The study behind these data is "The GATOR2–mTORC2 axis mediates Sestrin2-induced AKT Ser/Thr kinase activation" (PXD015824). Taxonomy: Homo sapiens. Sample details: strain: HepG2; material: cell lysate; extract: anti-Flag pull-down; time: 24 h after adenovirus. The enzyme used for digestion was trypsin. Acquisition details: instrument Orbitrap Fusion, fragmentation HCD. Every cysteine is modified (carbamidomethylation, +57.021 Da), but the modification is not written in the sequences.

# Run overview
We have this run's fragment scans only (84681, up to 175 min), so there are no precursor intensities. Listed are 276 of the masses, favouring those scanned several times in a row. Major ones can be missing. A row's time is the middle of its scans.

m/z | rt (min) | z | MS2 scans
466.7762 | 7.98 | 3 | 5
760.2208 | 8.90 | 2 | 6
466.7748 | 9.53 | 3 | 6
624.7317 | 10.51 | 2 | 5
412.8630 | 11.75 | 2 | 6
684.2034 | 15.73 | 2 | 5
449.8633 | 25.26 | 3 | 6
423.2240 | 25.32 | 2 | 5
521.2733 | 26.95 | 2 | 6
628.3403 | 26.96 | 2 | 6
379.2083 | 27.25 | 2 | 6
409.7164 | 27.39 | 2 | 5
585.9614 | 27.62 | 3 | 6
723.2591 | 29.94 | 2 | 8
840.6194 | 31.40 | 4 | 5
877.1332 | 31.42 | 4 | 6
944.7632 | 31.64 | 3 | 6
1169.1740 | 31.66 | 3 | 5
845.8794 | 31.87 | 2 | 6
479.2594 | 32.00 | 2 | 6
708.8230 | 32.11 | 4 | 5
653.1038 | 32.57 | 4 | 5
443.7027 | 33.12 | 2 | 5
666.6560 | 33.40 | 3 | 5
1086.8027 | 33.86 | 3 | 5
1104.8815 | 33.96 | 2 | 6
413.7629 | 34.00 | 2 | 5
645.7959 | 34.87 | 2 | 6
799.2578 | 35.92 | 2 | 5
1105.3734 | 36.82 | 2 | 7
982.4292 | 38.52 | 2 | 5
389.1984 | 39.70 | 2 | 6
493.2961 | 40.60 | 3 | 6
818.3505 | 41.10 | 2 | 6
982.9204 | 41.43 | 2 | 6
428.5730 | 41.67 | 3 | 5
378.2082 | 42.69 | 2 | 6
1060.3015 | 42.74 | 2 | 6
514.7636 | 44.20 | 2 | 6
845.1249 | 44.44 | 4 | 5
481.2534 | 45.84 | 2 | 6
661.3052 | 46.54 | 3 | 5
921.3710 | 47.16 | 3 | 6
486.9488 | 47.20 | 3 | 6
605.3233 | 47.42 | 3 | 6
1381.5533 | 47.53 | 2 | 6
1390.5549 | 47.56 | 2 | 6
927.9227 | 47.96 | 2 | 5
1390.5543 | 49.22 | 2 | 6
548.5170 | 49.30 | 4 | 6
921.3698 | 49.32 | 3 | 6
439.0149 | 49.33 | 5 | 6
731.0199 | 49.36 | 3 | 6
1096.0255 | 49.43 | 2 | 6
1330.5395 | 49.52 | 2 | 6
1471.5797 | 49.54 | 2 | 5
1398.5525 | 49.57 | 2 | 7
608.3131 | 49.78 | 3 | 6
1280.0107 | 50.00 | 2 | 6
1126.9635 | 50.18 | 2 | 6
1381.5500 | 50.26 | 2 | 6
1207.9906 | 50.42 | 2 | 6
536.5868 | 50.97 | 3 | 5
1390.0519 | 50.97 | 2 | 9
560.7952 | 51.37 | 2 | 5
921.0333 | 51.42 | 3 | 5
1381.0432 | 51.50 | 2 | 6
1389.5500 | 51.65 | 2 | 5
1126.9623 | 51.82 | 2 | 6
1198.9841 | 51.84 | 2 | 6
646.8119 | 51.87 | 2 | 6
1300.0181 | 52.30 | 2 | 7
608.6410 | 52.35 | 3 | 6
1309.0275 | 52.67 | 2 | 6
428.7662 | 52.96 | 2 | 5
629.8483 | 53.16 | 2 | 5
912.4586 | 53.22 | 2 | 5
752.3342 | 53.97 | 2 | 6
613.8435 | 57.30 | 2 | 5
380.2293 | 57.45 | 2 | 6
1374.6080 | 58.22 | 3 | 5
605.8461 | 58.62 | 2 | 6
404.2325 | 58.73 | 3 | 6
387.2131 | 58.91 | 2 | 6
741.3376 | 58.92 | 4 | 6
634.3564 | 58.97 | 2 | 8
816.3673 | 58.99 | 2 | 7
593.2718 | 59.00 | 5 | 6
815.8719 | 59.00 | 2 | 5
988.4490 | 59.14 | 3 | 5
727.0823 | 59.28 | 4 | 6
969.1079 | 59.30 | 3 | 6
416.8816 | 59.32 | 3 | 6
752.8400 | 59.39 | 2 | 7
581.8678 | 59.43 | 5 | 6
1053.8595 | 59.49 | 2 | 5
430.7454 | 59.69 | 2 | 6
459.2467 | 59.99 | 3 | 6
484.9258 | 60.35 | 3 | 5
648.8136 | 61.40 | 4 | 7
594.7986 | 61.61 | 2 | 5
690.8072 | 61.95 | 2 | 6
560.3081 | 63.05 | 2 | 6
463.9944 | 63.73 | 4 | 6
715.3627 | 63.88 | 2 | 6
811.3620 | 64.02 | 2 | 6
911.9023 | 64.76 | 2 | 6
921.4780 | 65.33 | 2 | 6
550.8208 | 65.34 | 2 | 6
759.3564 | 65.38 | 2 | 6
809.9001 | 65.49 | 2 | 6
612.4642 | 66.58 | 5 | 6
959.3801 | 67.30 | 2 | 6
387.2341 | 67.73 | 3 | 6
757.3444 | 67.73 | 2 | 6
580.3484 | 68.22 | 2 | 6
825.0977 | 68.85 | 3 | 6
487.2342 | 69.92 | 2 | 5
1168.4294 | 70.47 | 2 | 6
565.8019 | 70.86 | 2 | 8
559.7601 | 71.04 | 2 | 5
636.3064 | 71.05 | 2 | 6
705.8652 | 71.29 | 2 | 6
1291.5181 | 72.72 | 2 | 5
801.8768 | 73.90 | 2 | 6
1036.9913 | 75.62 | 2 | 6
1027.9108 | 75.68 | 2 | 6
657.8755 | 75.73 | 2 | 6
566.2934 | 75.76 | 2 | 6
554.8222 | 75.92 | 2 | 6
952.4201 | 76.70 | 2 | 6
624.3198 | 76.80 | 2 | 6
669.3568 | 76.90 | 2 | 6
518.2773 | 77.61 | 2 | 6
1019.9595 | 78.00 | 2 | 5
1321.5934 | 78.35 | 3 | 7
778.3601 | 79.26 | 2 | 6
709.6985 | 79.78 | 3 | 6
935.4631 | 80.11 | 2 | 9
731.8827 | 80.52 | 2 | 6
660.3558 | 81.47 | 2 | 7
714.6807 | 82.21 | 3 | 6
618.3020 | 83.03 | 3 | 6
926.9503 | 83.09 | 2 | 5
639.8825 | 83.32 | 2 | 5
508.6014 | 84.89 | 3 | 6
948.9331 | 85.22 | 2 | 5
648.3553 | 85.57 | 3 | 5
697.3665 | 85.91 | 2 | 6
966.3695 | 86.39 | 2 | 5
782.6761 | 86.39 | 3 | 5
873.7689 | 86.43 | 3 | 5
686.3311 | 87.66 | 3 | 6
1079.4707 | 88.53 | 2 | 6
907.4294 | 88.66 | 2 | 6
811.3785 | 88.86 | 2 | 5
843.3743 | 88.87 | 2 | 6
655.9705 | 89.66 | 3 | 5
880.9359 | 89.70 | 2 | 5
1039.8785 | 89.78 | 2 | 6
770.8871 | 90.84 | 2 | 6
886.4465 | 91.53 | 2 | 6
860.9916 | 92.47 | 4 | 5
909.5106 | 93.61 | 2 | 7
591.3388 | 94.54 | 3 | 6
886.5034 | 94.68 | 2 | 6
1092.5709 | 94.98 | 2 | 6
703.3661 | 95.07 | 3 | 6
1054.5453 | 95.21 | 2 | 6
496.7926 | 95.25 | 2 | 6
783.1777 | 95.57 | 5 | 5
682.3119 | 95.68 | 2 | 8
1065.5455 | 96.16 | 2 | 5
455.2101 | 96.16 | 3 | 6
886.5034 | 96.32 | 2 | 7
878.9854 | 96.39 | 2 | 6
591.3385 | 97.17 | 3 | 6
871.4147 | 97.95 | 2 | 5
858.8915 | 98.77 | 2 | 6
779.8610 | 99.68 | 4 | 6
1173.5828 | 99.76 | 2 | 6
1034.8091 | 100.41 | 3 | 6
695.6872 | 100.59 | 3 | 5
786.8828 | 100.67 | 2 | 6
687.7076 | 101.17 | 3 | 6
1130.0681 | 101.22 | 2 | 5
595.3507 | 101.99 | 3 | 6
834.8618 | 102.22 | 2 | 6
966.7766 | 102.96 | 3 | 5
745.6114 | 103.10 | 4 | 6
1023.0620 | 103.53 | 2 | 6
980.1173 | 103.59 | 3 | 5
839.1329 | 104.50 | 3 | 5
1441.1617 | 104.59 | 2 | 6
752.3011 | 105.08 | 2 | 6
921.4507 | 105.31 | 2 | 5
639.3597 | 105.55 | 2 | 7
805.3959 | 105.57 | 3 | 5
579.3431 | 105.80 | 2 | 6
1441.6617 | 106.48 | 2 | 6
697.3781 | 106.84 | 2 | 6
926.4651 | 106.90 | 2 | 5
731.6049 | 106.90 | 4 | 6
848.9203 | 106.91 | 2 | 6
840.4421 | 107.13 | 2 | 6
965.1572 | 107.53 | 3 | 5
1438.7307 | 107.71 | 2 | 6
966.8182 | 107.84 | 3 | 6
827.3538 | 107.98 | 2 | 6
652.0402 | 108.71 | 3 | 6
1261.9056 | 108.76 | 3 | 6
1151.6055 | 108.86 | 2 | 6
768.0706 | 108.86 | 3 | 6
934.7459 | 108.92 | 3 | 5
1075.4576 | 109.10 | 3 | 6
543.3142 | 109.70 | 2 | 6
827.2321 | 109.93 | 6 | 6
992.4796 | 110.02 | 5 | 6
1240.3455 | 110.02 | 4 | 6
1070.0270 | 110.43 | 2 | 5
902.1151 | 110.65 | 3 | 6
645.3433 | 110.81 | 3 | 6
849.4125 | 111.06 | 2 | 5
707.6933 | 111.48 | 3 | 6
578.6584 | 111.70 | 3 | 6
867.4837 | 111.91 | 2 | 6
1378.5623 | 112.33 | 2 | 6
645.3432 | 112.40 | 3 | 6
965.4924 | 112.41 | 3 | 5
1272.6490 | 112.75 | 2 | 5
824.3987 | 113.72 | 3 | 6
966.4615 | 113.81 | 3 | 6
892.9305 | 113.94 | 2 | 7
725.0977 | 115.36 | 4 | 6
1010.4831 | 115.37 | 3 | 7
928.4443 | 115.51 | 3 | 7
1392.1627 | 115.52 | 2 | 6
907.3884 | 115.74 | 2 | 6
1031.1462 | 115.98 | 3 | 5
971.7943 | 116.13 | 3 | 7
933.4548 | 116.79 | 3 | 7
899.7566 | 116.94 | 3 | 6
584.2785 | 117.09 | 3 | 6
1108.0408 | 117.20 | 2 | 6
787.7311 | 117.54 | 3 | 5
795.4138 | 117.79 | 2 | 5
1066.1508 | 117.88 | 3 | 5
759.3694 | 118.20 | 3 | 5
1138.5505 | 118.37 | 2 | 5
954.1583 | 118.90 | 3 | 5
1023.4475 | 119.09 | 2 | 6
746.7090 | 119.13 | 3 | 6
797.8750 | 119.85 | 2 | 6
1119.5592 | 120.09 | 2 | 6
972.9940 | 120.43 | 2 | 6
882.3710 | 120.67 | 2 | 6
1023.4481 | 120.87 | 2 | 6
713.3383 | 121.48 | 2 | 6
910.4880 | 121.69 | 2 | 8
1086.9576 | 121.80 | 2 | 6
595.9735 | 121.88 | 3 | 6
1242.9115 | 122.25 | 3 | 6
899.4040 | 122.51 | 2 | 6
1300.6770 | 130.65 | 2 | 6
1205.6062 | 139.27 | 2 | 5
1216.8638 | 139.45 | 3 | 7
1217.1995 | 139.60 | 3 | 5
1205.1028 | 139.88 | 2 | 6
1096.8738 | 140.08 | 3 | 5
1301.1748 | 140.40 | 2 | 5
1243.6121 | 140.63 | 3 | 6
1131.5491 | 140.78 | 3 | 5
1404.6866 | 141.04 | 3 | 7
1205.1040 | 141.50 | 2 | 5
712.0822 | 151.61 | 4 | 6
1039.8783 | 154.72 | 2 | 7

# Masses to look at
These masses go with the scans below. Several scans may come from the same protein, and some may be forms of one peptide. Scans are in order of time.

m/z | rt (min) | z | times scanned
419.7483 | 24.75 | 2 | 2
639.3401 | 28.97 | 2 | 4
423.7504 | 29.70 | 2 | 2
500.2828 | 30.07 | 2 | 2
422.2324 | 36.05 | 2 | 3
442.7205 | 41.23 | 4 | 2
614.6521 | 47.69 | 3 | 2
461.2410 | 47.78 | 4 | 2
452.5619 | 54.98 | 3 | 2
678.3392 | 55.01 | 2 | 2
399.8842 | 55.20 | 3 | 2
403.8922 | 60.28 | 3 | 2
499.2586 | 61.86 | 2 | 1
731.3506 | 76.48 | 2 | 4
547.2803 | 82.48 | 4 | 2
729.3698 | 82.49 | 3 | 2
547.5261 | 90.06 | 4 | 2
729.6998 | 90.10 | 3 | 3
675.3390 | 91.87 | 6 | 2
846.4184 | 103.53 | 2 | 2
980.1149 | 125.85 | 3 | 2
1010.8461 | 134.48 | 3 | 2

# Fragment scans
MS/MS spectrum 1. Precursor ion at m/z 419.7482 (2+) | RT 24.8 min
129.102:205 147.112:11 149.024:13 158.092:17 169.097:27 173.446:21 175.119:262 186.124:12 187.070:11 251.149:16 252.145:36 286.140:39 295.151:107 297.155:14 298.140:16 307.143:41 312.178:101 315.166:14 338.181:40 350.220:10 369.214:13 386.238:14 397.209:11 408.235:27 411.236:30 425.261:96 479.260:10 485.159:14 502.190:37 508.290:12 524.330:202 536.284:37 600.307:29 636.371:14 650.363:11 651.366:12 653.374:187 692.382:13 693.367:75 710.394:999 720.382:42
Annotated peaks: y6 at 710.39, y1 at 175.12, y4 at 524.33, y5 at 653.37, y2-NH3 at 295.15, y2 at 312.18, y3 at 425.26, y6-NH3 at 693.37, int(GEV) at 286.14, precursor-NH3++ at 411.24, b2-NH3 at 169.10, y3-NH3 at 408.24, y1-NH3 at 158.09, int(IH) at 251.15, b3-NH3 at 298.14, b3-H2O at 297.16, b3 at 315.17, y6-H2O at 692.38, b2 at 186.12, int(GE) at 187.07, b4-NH3 at 397.21, int(VIH) at 350.22, int(EVIH) at 479.26
Putative peptide: KGEVIHR
P(correct): 99%

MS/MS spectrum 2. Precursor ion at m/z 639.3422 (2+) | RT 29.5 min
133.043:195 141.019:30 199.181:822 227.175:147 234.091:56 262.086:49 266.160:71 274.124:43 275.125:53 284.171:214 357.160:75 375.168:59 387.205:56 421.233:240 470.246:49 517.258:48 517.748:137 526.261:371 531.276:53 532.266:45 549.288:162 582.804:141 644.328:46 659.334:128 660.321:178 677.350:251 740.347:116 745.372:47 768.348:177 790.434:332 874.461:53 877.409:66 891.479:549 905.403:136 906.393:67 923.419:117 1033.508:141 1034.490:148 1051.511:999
Annotated peaks: y8 at 1051.51, a2 at 199.18, y7 at 891.48, y8++ at 526.26, y6 at 790.43, y5 at 677.35, y3 at 421.23, y2 at 284.17, immonium C(cam) at 133.04, y5-NH3 at 660.32, y4 at 549.29, y8-NH3 at 1034.49, b2 at 227.18, y8-H2O at 1033.51, y9++ at 582.80, y8-NH3++ at 517.75, int(ICT-H2O) at 357.16, y2-H2O at 266.16, int(ICT) at 375.17, b3 at 387.21, int(CT-CO) at 234.09, y4-H2O at 531.28, y7-NH3 at 874.46, int(HH) at 275.13, b4-H2O at 470.25, int(CT) at 262.09, y8-H2O++ at 517.26, y4-NH3 at 532.27, int(IC) at 274.12
Putative peptide: LICTIQQHHK
P(correct): 99%

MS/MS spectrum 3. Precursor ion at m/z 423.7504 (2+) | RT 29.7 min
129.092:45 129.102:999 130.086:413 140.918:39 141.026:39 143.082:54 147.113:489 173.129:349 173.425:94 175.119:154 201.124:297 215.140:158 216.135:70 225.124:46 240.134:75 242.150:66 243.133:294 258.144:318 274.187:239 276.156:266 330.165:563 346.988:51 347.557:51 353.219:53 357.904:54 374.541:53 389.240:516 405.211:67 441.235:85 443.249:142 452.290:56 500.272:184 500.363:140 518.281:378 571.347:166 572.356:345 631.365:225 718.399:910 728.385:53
Annotated peaks: y1-H2O at 129.10, y6 at 718.40, int(SIE) at 330.17, y3 at 389.24, y1 at 147.11, y1-NH3 at 130.09, y4 at 518.28, int(SI-CO) at 173.13, y2-H2O at 258.14, int(SI) at 201.12, int(IE) at 243.13, y2 at 276.16, y5 at 631.37, y4-H2O at 500.27, b5 at 571.35, int(IE-CO) at 215.14, int(SIEL) at 443.25, b4-NH3 at 441.24, b2 at 216.14, int(IE-H2O) at 225.12
Putative peptide: KSIELEK
P(correct): 99%

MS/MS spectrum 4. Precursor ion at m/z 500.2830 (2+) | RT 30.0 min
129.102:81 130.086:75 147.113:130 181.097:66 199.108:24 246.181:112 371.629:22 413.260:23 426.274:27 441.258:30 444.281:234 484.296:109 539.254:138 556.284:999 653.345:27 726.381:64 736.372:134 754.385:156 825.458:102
Annotated peaks: b6 at 556.28, y4 at 444.28, b8 at 754.39, b6-NH3 at 539.25, b8-H2O at 736.37, y1 at 147.11, y2 at 246.18, y9-H2O at 825.46, y1-H2O at 129.10, y1-NH3 at 130.09, int(PT-H2O) at 181.10, b5 at 441.26, y4-H2O at 426.27, b7 at 653.35, int(PT) at 199.11, a5 at 413.26
Putative peptide: RGGGIDPTVK
P(correct): 99%

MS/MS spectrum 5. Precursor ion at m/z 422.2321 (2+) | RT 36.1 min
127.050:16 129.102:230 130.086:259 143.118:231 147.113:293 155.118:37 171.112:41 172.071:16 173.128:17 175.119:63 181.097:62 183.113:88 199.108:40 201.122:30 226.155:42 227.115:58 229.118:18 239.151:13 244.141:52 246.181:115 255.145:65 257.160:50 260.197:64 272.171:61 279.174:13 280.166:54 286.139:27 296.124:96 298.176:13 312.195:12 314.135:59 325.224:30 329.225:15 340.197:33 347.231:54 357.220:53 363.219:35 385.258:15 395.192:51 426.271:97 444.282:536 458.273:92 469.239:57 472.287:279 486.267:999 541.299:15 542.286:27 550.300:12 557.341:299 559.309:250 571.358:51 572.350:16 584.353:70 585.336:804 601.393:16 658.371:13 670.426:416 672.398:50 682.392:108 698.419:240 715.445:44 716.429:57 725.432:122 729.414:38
Against scan 4, this peptide measures about 156.10 Da lighter. Shared peaks include scan 4's y1, y2 and y4.
Annotated peaks: y4 at 444.28, y1 at 147.11, y1-NH3 at 130.09, y5 at 559.31, y1-H2O at 129.10, y2 at 246.18, y4-H2O at 426.27, int(DPT-H2O) at 296.12, int(DPT) at 314.14, int(PTV-H2O) at 280.17, y3 at 347.23, y6 at 672.40, y7 at 729.41, int(GID) at 286.14, y5-NH3 at 542.29, b3 at 172.07, y5-H2O at 541.30, int(PTV) at 298.18
Putative peptide: GGGIDPTVK
P(correct): 99%
Apparently also in the isolation window: SRIEVLK, charge 2, m/z 422.77; its peaks: b2 at 244.14, y2 at 260.20, b4 at 486.27, b5 at 585.34, y5 at 601.39, b6 at 698.42

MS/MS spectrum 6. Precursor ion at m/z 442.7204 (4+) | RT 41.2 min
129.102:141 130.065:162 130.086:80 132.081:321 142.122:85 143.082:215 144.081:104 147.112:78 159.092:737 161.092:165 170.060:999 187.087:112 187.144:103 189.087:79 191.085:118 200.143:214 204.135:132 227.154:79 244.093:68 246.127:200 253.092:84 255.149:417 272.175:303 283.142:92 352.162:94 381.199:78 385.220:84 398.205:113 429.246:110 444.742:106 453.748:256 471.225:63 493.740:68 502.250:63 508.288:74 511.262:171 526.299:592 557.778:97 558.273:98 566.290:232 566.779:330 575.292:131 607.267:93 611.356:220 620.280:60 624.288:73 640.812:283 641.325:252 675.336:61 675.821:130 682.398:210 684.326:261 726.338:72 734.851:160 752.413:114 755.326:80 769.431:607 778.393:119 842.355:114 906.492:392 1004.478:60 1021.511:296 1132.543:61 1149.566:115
Annotated peaks: immonium W at 159.09, y7 at 769.43, y5 at 526.30, y8 at 906.49, y10-NH3++ at 566.78, a2 at 272.18, y9 at 1021.51, y11++ at 640.81, y12++ at 684.33, y8++ at 453.75, y10-H2O++ at 566.29, y6 at 682.40, y9++ at 511.26, int(TS-CO) at 161.09, y13++ at 734.85, y1-H2O at 129.10, y2 at 204.14, y10++ at 575.29, y12-NH3++ at 675.82, y10 at 1149.57, y7-NH3 at 752.41, y4 at 429.25, y8-H2O++ at 444.74, int(PQG) at 283.14, int(DH) at 253.09, y7++ at 385.22, y1-NH3 at 130.09, int(TS) at 189.09, y1 at 147.11, int(HSR) at 381.20, y13-NH3++ at 726.34, int(QD) at 244.09, y10-NH3 at 1132.54
Putative peptide: WLTSMQDHSRPPQGK
P(correct): 99%

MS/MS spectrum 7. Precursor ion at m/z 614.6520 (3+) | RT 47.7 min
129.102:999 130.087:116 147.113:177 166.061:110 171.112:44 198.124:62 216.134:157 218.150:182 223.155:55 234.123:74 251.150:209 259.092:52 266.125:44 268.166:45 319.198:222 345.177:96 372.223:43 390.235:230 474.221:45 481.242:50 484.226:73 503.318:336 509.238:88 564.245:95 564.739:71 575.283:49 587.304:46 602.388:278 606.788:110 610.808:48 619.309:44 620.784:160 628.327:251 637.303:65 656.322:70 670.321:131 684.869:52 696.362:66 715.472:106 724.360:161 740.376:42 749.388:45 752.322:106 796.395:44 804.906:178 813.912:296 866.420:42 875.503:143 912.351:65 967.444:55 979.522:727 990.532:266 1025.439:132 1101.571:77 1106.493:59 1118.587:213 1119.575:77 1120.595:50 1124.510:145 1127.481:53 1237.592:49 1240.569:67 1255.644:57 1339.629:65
Annotated peaks: y1-H2O at 129.10, y5 at 503.32, y14++ at 813.91, y6 at 602.39, y9 at 990.53, y11++ at 628.33, y4 at 390.24, y3 at 319.20, y10 at 1118.59, int(LH) at 251.15, y2 at 218.15, y14-H2O++ at 804.91, y1 at 147.11, b6 at 724.36, b10++ at 620.78, b2 at 216.13, y8 at 875.50, b11++ at 670.32, y1-NH3 at 130.09, y7 at 715.47, b3 at 345.18, b9++ at 564.25, int(EELH) at 509.24, y10-NH3 at 1101.57, b8++ at 484.23, b10 at 1240.57, b11 at 1339.63, b2-H2O at 198.12, y11 at 1255.64, b8 at 967.44, int(LH-CO) at 223.16, b9 at 1127.48, int(EE) at 259.09, y12++ at 684.87, b5 at 587.30, y13++ at 749.39, b4 at 474.22, int(HQ) at 266.13, y4-H2O at 372.22
Putative peptide: SKEELHQDCLVLATAK
P(correct): 99%

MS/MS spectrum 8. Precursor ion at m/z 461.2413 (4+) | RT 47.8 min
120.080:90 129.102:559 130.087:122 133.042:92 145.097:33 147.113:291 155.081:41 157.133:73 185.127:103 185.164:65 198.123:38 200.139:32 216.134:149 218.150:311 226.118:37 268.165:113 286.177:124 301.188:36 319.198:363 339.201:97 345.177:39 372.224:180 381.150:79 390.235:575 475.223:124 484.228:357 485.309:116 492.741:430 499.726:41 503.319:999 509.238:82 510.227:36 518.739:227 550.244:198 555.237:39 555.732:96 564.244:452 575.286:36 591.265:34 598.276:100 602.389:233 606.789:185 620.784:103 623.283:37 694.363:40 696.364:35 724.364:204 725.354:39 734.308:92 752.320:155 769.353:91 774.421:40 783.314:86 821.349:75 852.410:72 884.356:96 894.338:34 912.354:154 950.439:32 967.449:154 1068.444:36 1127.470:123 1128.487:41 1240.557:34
Same neutral mass as scan 7, at another charge and at about the same time. Shared peaks include scan 7's b10, b10++, y1, y2, y3, y4, y5 and y6.
Annotated peaks: y5 at 503.32, y4 at 390.24, y1-H2O at 129.10, b9++ at 564.24, y3 at 319.20, b8++ at 484.23, y2 at 218.15, y1 at 147.11, y6 at 602.39, b6 at 724.36, y4-H2O at 372.22, b8 at 967.45, b2 at 216.13, b8-H2O++ at 475.22, int(LAT) at 286.18, b9 at 1127.47, y1-NH3 at 130.09, y5-H2O at 485.31, int(LAT-H2O) at 268.17, b10++ at 620.78, int(LA) at 185.13, b9-NH3++ at 555.73, immonium C(cam) at 133.04, int(EELH) at 509.24, int(HQD) at 381.15, int(LA-CO) at 157.13, b9-H2O++ at 555.24, b3 at 345.18, b2-H2O at 198.12, y3-H2O at 301.19, a6 at 696.36, b10 at 1240.56, y2-H2O at 200.14
Putative peptide: SKEELHQDCLVLATAK
P(correct): 99%

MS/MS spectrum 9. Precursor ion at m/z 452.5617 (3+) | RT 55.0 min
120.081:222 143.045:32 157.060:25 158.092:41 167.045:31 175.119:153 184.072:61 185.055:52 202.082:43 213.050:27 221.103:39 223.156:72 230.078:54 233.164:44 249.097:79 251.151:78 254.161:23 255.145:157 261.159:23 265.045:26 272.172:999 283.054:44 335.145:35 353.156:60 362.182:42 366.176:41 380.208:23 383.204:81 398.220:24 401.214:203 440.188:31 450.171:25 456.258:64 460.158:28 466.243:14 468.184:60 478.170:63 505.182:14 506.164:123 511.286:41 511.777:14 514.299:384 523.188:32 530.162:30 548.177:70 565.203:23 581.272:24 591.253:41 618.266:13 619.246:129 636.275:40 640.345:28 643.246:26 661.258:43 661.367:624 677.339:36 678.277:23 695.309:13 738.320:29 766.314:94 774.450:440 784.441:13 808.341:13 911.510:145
Annotated peaks: y2 at 272.17, y5 at 661.37, y6 at 774.45, y4 at 514.30, immonium F at 120.08, y3 at 401.21, y2-NH3 at 255.15, y1 at 175.12, y7 at 911.51, y3-H2O at 383.20, int(HL) at 251.15, int(HL-CO) at 223.16, y7++ at 456.26, int(SQH) at 353.16, int(DSQH) at 468.18, b2 at 230.08, int(LF-CO) at 233.16, a2 at 202.08, y1-NH3 at 158.09, y8-H2O++ at 511.29, int(SQH-H2O) at 335.15, b2-NH3 at 213.05, int(HLF) at 398.22, y2-H2O at 254.16, int(LF) at 261.16, b5-NH3 at 565.20, int(SQHL) at 466.24, y8-NH3++ at 511.78, b6 at 695.31
Putative peptide: NDSQHLFIEPR
P(correct): 99%

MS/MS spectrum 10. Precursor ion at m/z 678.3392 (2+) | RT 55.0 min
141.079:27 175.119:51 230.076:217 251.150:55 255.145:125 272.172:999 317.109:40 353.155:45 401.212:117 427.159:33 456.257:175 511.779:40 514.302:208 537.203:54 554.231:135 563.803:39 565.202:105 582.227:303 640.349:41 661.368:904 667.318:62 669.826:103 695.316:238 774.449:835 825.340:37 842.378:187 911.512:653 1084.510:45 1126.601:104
Same neutral mass as scan 9, in a different charge state and at about the same time. The peaks in common include that scan's y1, y2, y3, y4, y5, y6, y7 and y7++.
Annotated peaks: y2 at 272.17, y5 at 661.37, y6 at 774.45, y7 at 911.51, b5 at 582.23, b6 at 695.32, b2 at 230.08, y4 at 514.30, b7 at 842.38, y7++ at 456.26, a5 at 554.23, y2-NH3 at 255.15, y3 at 401.21, b5-NH3 at 565.20, y9 at 1126.60, precursor-NH3++ at 669.83, a6 at 667.32, int(HL) at 251.15, y1 at 175.12, b9 at 1084.51, int(SQH) at 353.16, y8-NH3++ at 511.78, b3 at 317.11, y9++ at 563.80, b4-H2O at 427.16
Putative peptide: NDSQHLFIEPR
P(correct): 99%

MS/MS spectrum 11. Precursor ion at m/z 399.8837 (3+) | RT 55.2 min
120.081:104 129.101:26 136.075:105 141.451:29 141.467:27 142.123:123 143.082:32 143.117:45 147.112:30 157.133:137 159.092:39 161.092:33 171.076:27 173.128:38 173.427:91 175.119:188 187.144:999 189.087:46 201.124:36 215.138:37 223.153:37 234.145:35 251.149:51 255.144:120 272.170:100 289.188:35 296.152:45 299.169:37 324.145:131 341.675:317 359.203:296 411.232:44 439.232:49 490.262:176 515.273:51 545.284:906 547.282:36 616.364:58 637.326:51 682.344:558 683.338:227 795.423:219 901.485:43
Annotated peaks: a2 at 187.14, y4 at 545.28, y5 at 682.34, y5++ at 341.68, y3 at 359.20, y6 at 795.42, y1 at 175.12, int(HW) at 324.15, y2-NH3 at 255.14, y2 at 272.17, int(LH) at 251.15, int(STLH) at 439.23, int(ST) at 189.09, int(HW-CO) at 296.15, immonium W at 159.09, int(IS-CO) at 173.13, b2 at 215.14, int(LH-CO) at 223.15, int(IS) at 201.12, int(ST-CO) at 161.09, int(ST-H2O) at 171.08
Putative peptide: TISTLHWSPR
P(correct): 99%

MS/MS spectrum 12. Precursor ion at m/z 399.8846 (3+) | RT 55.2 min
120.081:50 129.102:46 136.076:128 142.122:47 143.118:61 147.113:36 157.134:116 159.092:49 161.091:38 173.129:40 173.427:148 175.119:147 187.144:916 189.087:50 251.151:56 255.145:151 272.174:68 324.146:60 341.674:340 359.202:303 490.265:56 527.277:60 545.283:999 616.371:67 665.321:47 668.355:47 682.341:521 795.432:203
Same precursor as scan 11 and at about the same time. Shared peaks include that scan's y1, y2, y3, y4, y5, y5++ and y6.
Annotated peaks: y4 at 545.28, a2 at 187.14, y5 at 682.34, y5++ at 341.67, y3 at 359.20, y6 at 795.43, y2-NH3 at 255.15, y1 at 175.12, y2 at 272.17, y4-H2O at 527.28, int(HW) at 324.15, int(LH) at 251.15, int(ST) at 189.09, immonium W at 159.09, y5-NH3 at 665.32, int(ST-CO) at 161.09
Putative peptide: TISTLHWSPR
P(correct): 99%

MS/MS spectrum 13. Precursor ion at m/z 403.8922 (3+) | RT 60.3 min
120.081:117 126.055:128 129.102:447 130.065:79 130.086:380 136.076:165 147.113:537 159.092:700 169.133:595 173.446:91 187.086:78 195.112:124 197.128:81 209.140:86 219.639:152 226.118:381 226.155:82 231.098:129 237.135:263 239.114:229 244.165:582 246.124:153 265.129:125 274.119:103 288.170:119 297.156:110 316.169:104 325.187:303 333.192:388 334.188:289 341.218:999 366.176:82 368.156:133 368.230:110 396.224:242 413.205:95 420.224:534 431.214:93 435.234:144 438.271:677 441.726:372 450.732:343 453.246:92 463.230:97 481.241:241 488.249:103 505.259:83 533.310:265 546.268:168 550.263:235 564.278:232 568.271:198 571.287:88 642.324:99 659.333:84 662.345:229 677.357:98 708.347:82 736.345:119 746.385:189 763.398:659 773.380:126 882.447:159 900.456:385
Annotated peaks: immonium W at 159.09, y6 at 763.40, y1 at 147.11, y3 at 420.22, y1-H2O at 129.10, y2 at 333.19, y7 at 900.46, y1-NH3 at 130.09, y7-H2O++ at 441.73, y7++ at 450.73, int(PVH) at 334.19, y4 at 533.31, int(HTEI) at 481.24, int(PVHTE) at 564.28, y5 at 662.35, y7-H2O at 882.45, int(PVHT) at 435.23, int(HTE) at 368.16, b6 at 677.36, int(TEIS) at 431.21
Putative peptide: LPVHTEISWK
P(correct): 99%
Apparently also in the isolation window: APQVYTIPPPK, charge 3, m/z 404.23; its peaks: y2 at 244.17, b3 at 297.16, y3 at 341.22, b4 at 396.22, y4 at 438.27

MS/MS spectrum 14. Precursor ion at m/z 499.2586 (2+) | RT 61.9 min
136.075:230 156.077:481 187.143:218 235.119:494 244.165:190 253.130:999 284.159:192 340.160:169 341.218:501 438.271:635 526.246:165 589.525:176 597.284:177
Annotated peaks: y2 at 253.13, y2-H2O at 235.12, y1 at 156.08, a2 at 187.14, b3-H2O at 284.16, y5 at 597.28, y3 at 340.16, y4 at 526.25
Putative peptide: ITSVAWSPH
P(correct): 99%

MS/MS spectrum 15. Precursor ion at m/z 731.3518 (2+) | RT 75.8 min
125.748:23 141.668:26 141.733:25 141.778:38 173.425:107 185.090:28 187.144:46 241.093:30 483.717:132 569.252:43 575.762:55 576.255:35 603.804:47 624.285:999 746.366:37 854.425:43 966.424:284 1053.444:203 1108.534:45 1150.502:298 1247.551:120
Annotated peaks: y10++ at 624.29, y9 at 1150.50, y7 at 966.42, y8 at 1053.44, y7++ at 483.72, y10 at 1247.55, y9++ at 575.76, a2 at 187.14, y4 at 569.25, int(PS) at 185.09
Putative peptide: TLPPSPNWYCAR
P(correct): 90%

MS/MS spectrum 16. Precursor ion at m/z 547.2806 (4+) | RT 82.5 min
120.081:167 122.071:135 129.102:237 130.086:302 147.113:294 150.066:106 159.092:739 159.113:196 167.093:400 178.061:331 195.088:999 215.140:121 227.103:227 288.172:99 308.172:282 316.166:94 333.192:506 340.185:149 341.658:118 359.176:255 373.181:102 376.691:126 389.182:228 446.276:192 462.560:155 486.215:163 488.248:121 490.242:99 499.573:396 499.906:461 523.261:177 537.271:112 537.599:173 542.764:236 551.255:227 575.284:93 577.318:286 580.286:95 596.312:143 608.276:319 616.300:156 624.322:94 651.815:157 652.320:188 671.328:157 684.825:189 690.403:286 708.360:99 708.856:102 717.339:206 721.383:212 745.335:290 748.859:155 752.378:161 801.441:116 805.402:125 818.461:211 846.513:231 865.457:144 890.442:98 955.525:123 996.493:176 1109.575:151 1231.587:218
Annotated peaks: b2 at 195.09, immonium W at 159.09, y2 at 333.19, b13+++ 13C at 499.91, a2 at 167.09, b13+++ at 499.57, b6 at 608.28, y1-NH3 at 130.09, y1 at 147.11, b7 at 745.34, y4 at 577.32, y5 at 690.40, b3 at 308.17, y1-H2O at 129.10, b10++ at 542.76, b5 at 551.26, int(PE) at 227.10, b11 at 1231.59, y11++ at 721.38, y6 at 818.46, a7 at 717.34, y3 at 446.28, b12++ at 684.83, a5 at 523.26, immonium F at 120.08, b9++ at 486.22, int(PELFHQ) at 752.38, b11++ at 616.30, b13++ at 748.86, int(PEL) at 340.19, b14++ at 805.40, y7 at 955.53, y6-NH3 at 801.44, b14+++ at 537.27, a6 at 580.29, y2-NH3 at 316.17
Putative peptide: GHLENGHPELFHQLMLWK
P(correct): 99%

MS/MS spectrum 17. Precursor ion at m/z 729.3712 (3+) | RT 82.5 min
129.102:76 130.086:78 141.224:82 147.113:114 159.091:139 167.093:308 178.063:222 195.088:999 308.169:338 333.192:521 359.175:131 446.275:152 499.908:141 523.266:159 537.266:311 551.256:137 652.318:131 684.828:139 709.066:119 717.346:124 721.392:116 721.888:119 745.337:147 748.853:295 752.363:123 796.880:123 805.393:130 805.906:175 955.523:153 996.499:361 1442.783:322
Same neutral mass as scan 16, in a different charge state and at about the same time. Shared peaks include that scan's b12++, b13++, b14++, y1, y2, y3, y7 and y11++.
Annotated peaks: b2 at 195.09, y2 at 333.19, y16++ at 996.50, b3 at 308.17, a2 at 167.09, b13++ at 748.85, y7 at 955.52, y3 at 446.28, b7 at 745.34, b12++ at 684.83, immonium W at 159.09, b5 at 551.26, b14++ at 805.39, a7 at 717.35, b14-NH3++ at 796.88, y11++ 13C at 721.89, y11++ at 721.39, y1 at 147.11, y1-NH3 at 130.09, y1-H2O at 129.10
Putative peptide: GHLENGHPELFHQLMLWK
P(correct): 99%

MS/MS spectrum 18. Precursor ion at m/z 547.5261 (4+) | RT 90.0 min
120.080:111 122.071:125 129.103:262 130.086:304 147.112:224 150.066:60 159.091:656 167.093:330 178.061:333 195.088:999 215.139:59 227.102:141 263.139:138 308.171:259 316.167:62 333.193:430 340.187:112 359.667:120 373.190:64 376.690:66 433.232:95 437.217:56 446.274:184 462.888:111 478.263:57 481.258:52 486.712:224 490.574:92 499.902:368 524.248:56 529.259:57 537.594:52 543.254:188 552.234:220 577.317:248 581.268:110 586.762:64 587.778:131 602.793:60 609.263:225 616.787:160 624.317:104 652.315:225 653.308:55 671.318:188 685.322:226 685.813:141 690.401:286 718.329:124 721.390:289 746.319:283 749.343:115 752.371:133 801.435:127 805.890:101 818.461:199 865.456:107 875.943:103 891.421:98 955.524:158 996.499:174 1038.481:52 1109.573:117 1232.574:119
Against scan 16, the neutral mass is about 0.98 Da heavier. The peaks in common include that scan's y1, y2, y3, y4, y5, y6, y7 and y11++. Moved by the same mass, divided by the ion's charge: scan 16's b5 to 552.23, b6 to 609.26, b7 to 746.32, b9++ to 486.71, b10++ to 543.25.
Annotated peaks: b2 at 195.09, immonium W at 159.09, y2 at 333.19, b13+++ at 499.90, a2 at 167.09, y1-NH3 at 130.09, y11++ at 721.39, y5 at 690.40, b7 at 746.32, y1-H2O at 129.10, b3 at 308.17, y4 at 577.32, b12++ at 685.32, b6 at 609.26, y1 at 147.11, b9++ at 486.71, b5 at 552.23, y6 at 818.46, b10++ at 543.25, y3 at 446.27, b11++ at 616.79, y7 at 955.52, int(PE) at 227.10, int(PELFHQ) at 752.37, y6-NH3 at 801.44, a7 at 718.33, b11 at 1232.57, b13++ at 749.34, int(PEL) at 340.19, immonium F at 120.08, b15+++ at 581.27, int(PELFH) at 624.32, y14++ at 875.94, b14++ at 805.89, int(QLM) at 373.19, y2-NH3 at 316.17, y7++ at 478.26, a5 at 524.25, b4 at 437.22, b14+++ at 537.59, y11+++ at 481.26
Putative peptide: GHLEN(+0.98)GHPELFHQLMLWK
P(correct): 98%

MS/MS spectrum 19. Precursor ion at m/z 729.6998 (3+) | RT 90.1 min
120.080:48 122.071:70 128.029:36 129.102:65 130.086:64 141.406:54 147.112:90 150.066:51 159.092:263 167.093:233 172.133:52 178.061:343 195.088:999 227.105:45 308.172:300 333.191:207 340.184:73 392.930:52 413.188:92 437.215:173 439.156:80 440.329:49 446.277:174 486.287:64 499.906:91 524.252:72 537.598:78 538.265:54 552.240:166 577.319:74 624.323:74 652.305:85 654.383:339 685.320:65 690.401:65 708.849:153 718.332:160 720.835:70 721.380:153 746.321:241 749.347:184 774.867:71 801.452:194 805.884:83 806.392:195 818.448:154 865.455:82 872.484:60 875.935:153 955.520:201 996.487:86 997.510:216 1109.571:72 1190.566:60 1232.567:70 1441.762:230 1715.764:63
Same neutral mass as scan 18, at another charge and at about the same time. The peaks in common include scan 18's y2, y3, y4, y5, y6, y7, y11++ and y14++.
Annotated peaks: b2 at 195.09, b3 at 308.17, immonium W at 159.09, b7 at 746.32, a2 at 167.09, y11 at 1441.76, y2 at 333.19, y7 at 955.52, b13++ at 749.35, y3 at 446.28, b4 at 437.22, b5 at 552.24, y6 at 818.45, y14++ at 875.94, y11++ at 721.38, b8-H2O++ at 413.19, y1 at 147.11, b14++ at 805.88, int(EN(+0.98)GH) at 439.16, y4 at 577.32, int(PEL) at 340.18, b11 at 1232.57, y1-H2O at 129.10, y5 at 690.40, b12++ at 685.32, y1-NH3 at 130.09, immonium F at 120.08
Putative peptide: GHLEN(+0.98)GHPELFHQLMLWK
P(correct): 98%

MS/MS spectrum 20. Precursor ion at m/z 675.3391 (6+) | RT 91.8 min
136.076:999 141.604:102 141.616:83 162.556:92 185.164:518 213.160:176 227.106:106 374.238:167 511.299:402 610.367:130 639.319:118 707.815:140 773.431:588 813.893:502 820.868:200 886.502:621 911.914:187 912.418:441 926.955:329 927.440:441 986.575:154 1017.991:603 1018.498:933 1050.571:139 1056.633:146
Annotated peaks: immonium Y at 136.08, b18-H2O++ 13C at 1018.50, b18-H2O++ at 1017.99, y6 at 773.43, a2 at 185.16, b14++ at 813.89, y4 at 511.30, b2 at 213.16, y3 at 374.24, y5 at 610.37
Putative peptide: LVNTISWHHEHGSQPELSYLMASGSNNAVIYVHNLK picked at isotope +1
P(correct): 75%
Runners-up: LVNTISWHHEHGSQPELSYLMASGSNN(+0.98)AVIYVHNLK, 10%
The 1 Da shift has two readings: isotope or deamidation.

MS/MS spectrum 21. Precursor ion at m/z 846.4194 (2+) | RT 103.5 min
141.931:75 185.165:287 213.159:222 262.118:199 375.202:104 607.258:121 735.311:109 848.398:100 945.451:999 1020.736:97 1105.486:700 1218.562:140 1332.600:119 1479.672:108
Annotated peaks: y8 at 945.45, y9 at 1105.49, a2 at 185.17, b2 at 213.16, int(FN) at 262.12, y10 at 1218.56, y5 at 607.26, y11 at 1332.60, y6 at 735.31, y12 at 1479.67, int(FNL) at 375.20, y7 at 848.40
Putative peptide: IVFNLCPLQTEDDK
P(correct): 99%

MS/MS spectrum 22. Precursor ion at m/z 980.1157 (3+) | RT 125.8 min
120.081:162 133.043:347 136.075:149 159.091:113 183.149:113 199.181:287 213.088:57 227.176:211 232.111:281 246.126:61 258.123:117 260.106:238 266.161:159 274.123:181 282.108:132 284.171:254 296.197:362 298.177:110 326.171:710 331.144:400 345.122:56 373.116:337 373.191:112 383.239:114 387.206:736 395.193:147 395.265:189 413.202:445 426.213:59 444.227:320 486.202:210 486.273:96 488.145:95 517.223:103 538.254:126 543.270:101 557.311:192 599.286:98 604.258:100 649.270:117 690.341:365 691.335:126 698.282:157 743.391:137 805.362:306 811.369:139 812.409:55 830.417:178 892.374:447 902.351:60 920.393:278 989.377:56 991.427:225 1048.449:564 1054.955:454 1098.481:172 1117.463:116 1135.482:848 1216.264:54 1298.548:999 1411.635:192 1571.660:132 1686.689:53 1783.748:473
Annotated peaks: y11 at 1298.55, y10 at 1135.48, b3 at 387.21, int(PLD) at 326.17, y9 at 1048.45, y15 at 1783.75, y18++ at 1054.96, y15++ at 892.37, int(SPLD) at 413.20, int(CVA) at 331.14, y5 at 690.34, immonium C(cam) at 133.04, int(PDC) at 373.12, int(LCVA) at 444.23, y6 at 805.36, a2 at 199.18, int(CV-CO) at 232.11, y7 at 920.39, y2 at 284.17, int(CV) at 260.11, y8 at 991.43, b2 at 227.18, int(PDCI) at 486.20, y12 at 1411.64, b5 at 557.31, int(LC) at 274.12, b7 at 830.42, y19++ at 1098.48, immonium F at 120.08, y2-H2O at 266.16, int(PLDPDC) at 698.28, immonium Y at 136.08, b6 at 743.39, y13 at 1571.66, int(PLDPD) at 538.25, int(AW) at 258.12, y10-H2O at 1117.46, y3 at 383.24, immonium W at 159.09, int(LCV) at 373.19, int(SPL) at 298.18, int(CVAW) at 517.22, y4 at 543.27, b4 at 486.27, int(DPDC) at 488.15, int(LC-CO) at 246.13, int(DP) at 213.09, b7-H2O at 812.41, y14 at 1686.69
Putative peptide: LLCVAWSPLDPDCIYSGADDFCVHK
P(correct): 99%

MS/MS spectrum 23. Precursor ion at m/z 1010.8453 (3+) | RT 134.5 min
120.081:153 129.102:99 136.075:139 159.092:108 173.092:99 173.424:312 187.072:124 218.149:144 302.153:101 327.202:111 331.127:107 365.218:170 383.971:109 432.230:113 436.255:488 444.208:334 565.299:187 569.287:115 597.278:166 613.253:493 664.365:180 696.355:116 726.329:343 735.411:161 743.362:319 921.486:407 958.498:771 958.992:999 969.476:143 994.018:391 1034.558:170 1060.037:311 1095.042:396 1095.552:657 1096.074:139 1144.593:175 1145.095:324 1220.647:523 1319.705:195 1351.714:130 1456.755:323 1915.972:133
Annotated peaks: y17++ 13C at 958.99, y17++ at 958.50, y20++ 13C at 1095.55, y10 at 1220.65, b6-NH3 at 613.25, y4 at 436.26, y8 at 921.49, y20++ at 1095.04, y18++ at 994.02, b7-NH3 at 726.33, int(LTDN) at 444.21, y21++ 13C at 1145.10, y12 at 1456.76, b7 at 743.36, y11 at 1319.71, y5 at 565.30, y6 at 664.37, y21++ at 1144.59, y3 at 365.22, y9 at 1034.56, int(PAAGYH) at 597.28, y7 at 735.41, immonium F at 120.08, y2 at 218.15, immonium Y at 136.08, y17 at 1915.97, b2 at 187.07, int(NLV) at 327.20, immonium W at 159.09, int(TDN) at 331.13, int(VAM) at 302.15, y1-H2O at 129.10
Putative peptide: GELTDNLVAMAPAAGYHVWLWAVEAFAK
P(correct): 99%

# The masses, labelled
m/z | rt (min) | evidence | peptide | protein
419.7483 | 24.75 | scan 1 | KGEVIHR | GEMIN5
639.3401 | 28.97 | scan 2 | LICTIQQHHK | GEMIN5
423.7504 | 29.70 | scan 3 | KSIELEK | GEMIN5
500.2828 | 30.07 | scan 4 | RGGGIDPTVK | GEMIN5
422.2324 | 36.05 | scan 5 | GGGIDPTVK | GEMIN5
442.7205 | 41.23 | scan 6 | WLTSMQDHSRPPQGK | GEMIN5
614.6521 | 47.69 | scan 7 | SKEELHQDCLVLATAK | GEMIN5
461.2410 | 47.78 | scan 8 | SKEELHQDCLVLATAK | GEMIN5
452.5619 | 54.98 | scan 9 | NDSQHLFIEPR | GEMIN5
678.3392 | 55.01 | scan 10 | NDSQHLFIEPR | GEMIN5
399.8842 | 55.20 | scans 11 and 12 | TISTLHWSPR | GEMIN5
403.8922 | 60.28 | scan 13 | LPVHTEISWK | GEMIN5
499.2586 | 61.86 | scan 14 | ITSVAWSPH | GEMIN5
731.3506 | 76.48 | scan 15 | TLPPSPNWYCAR | GEMIN5
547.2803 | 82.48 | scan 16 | GHLENGHPELFHQLMLWK | GEMIN5
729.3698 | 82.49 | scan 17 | GHLENGHPELFHQLMLWK | GEMIN5
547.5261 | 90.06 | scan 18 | GHLEN(+0.98)GHPELFHQLMLWK | GEMIN5
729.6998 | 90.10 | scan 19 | GHLEN(+0.98)GHPELFHQLMLWK | GEMIN5
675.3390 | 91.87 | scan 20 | LVNTISWHHEHGSQPELSYLMASGSNNAVIYVHNLK picked at isotope +1 (uncertain) | GEMIN5
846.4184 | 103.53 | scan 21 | IVFNLCPLQTEDDK | GEMIN5
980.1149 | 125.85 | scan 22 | LLCVAWSPLDPDCIYSGADDFCVHK | GEMIN5
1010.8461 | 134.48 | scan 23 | GELTDNLVAMAPAAGYHVWLWAVEAFAK | GEMIN5

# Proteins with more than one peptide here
- Scans 1, 2, 3, 4, 5, 6, 7, 8, 9, 10, 11, 12, 13, 14, 15, 16, 17, 18, 19, 20, 21, 22 and 23: 17 peptides of Gem-associated protein 5 (GEMIN5, Q8TEQ6). These scans cover residues 7-18, 111-120, 142-152, 184-190, 273-282, 336-349, 536-545, 570-615, 642-650, 685-731, 859-874, 912-929 and 943-970 of its 1508 residues.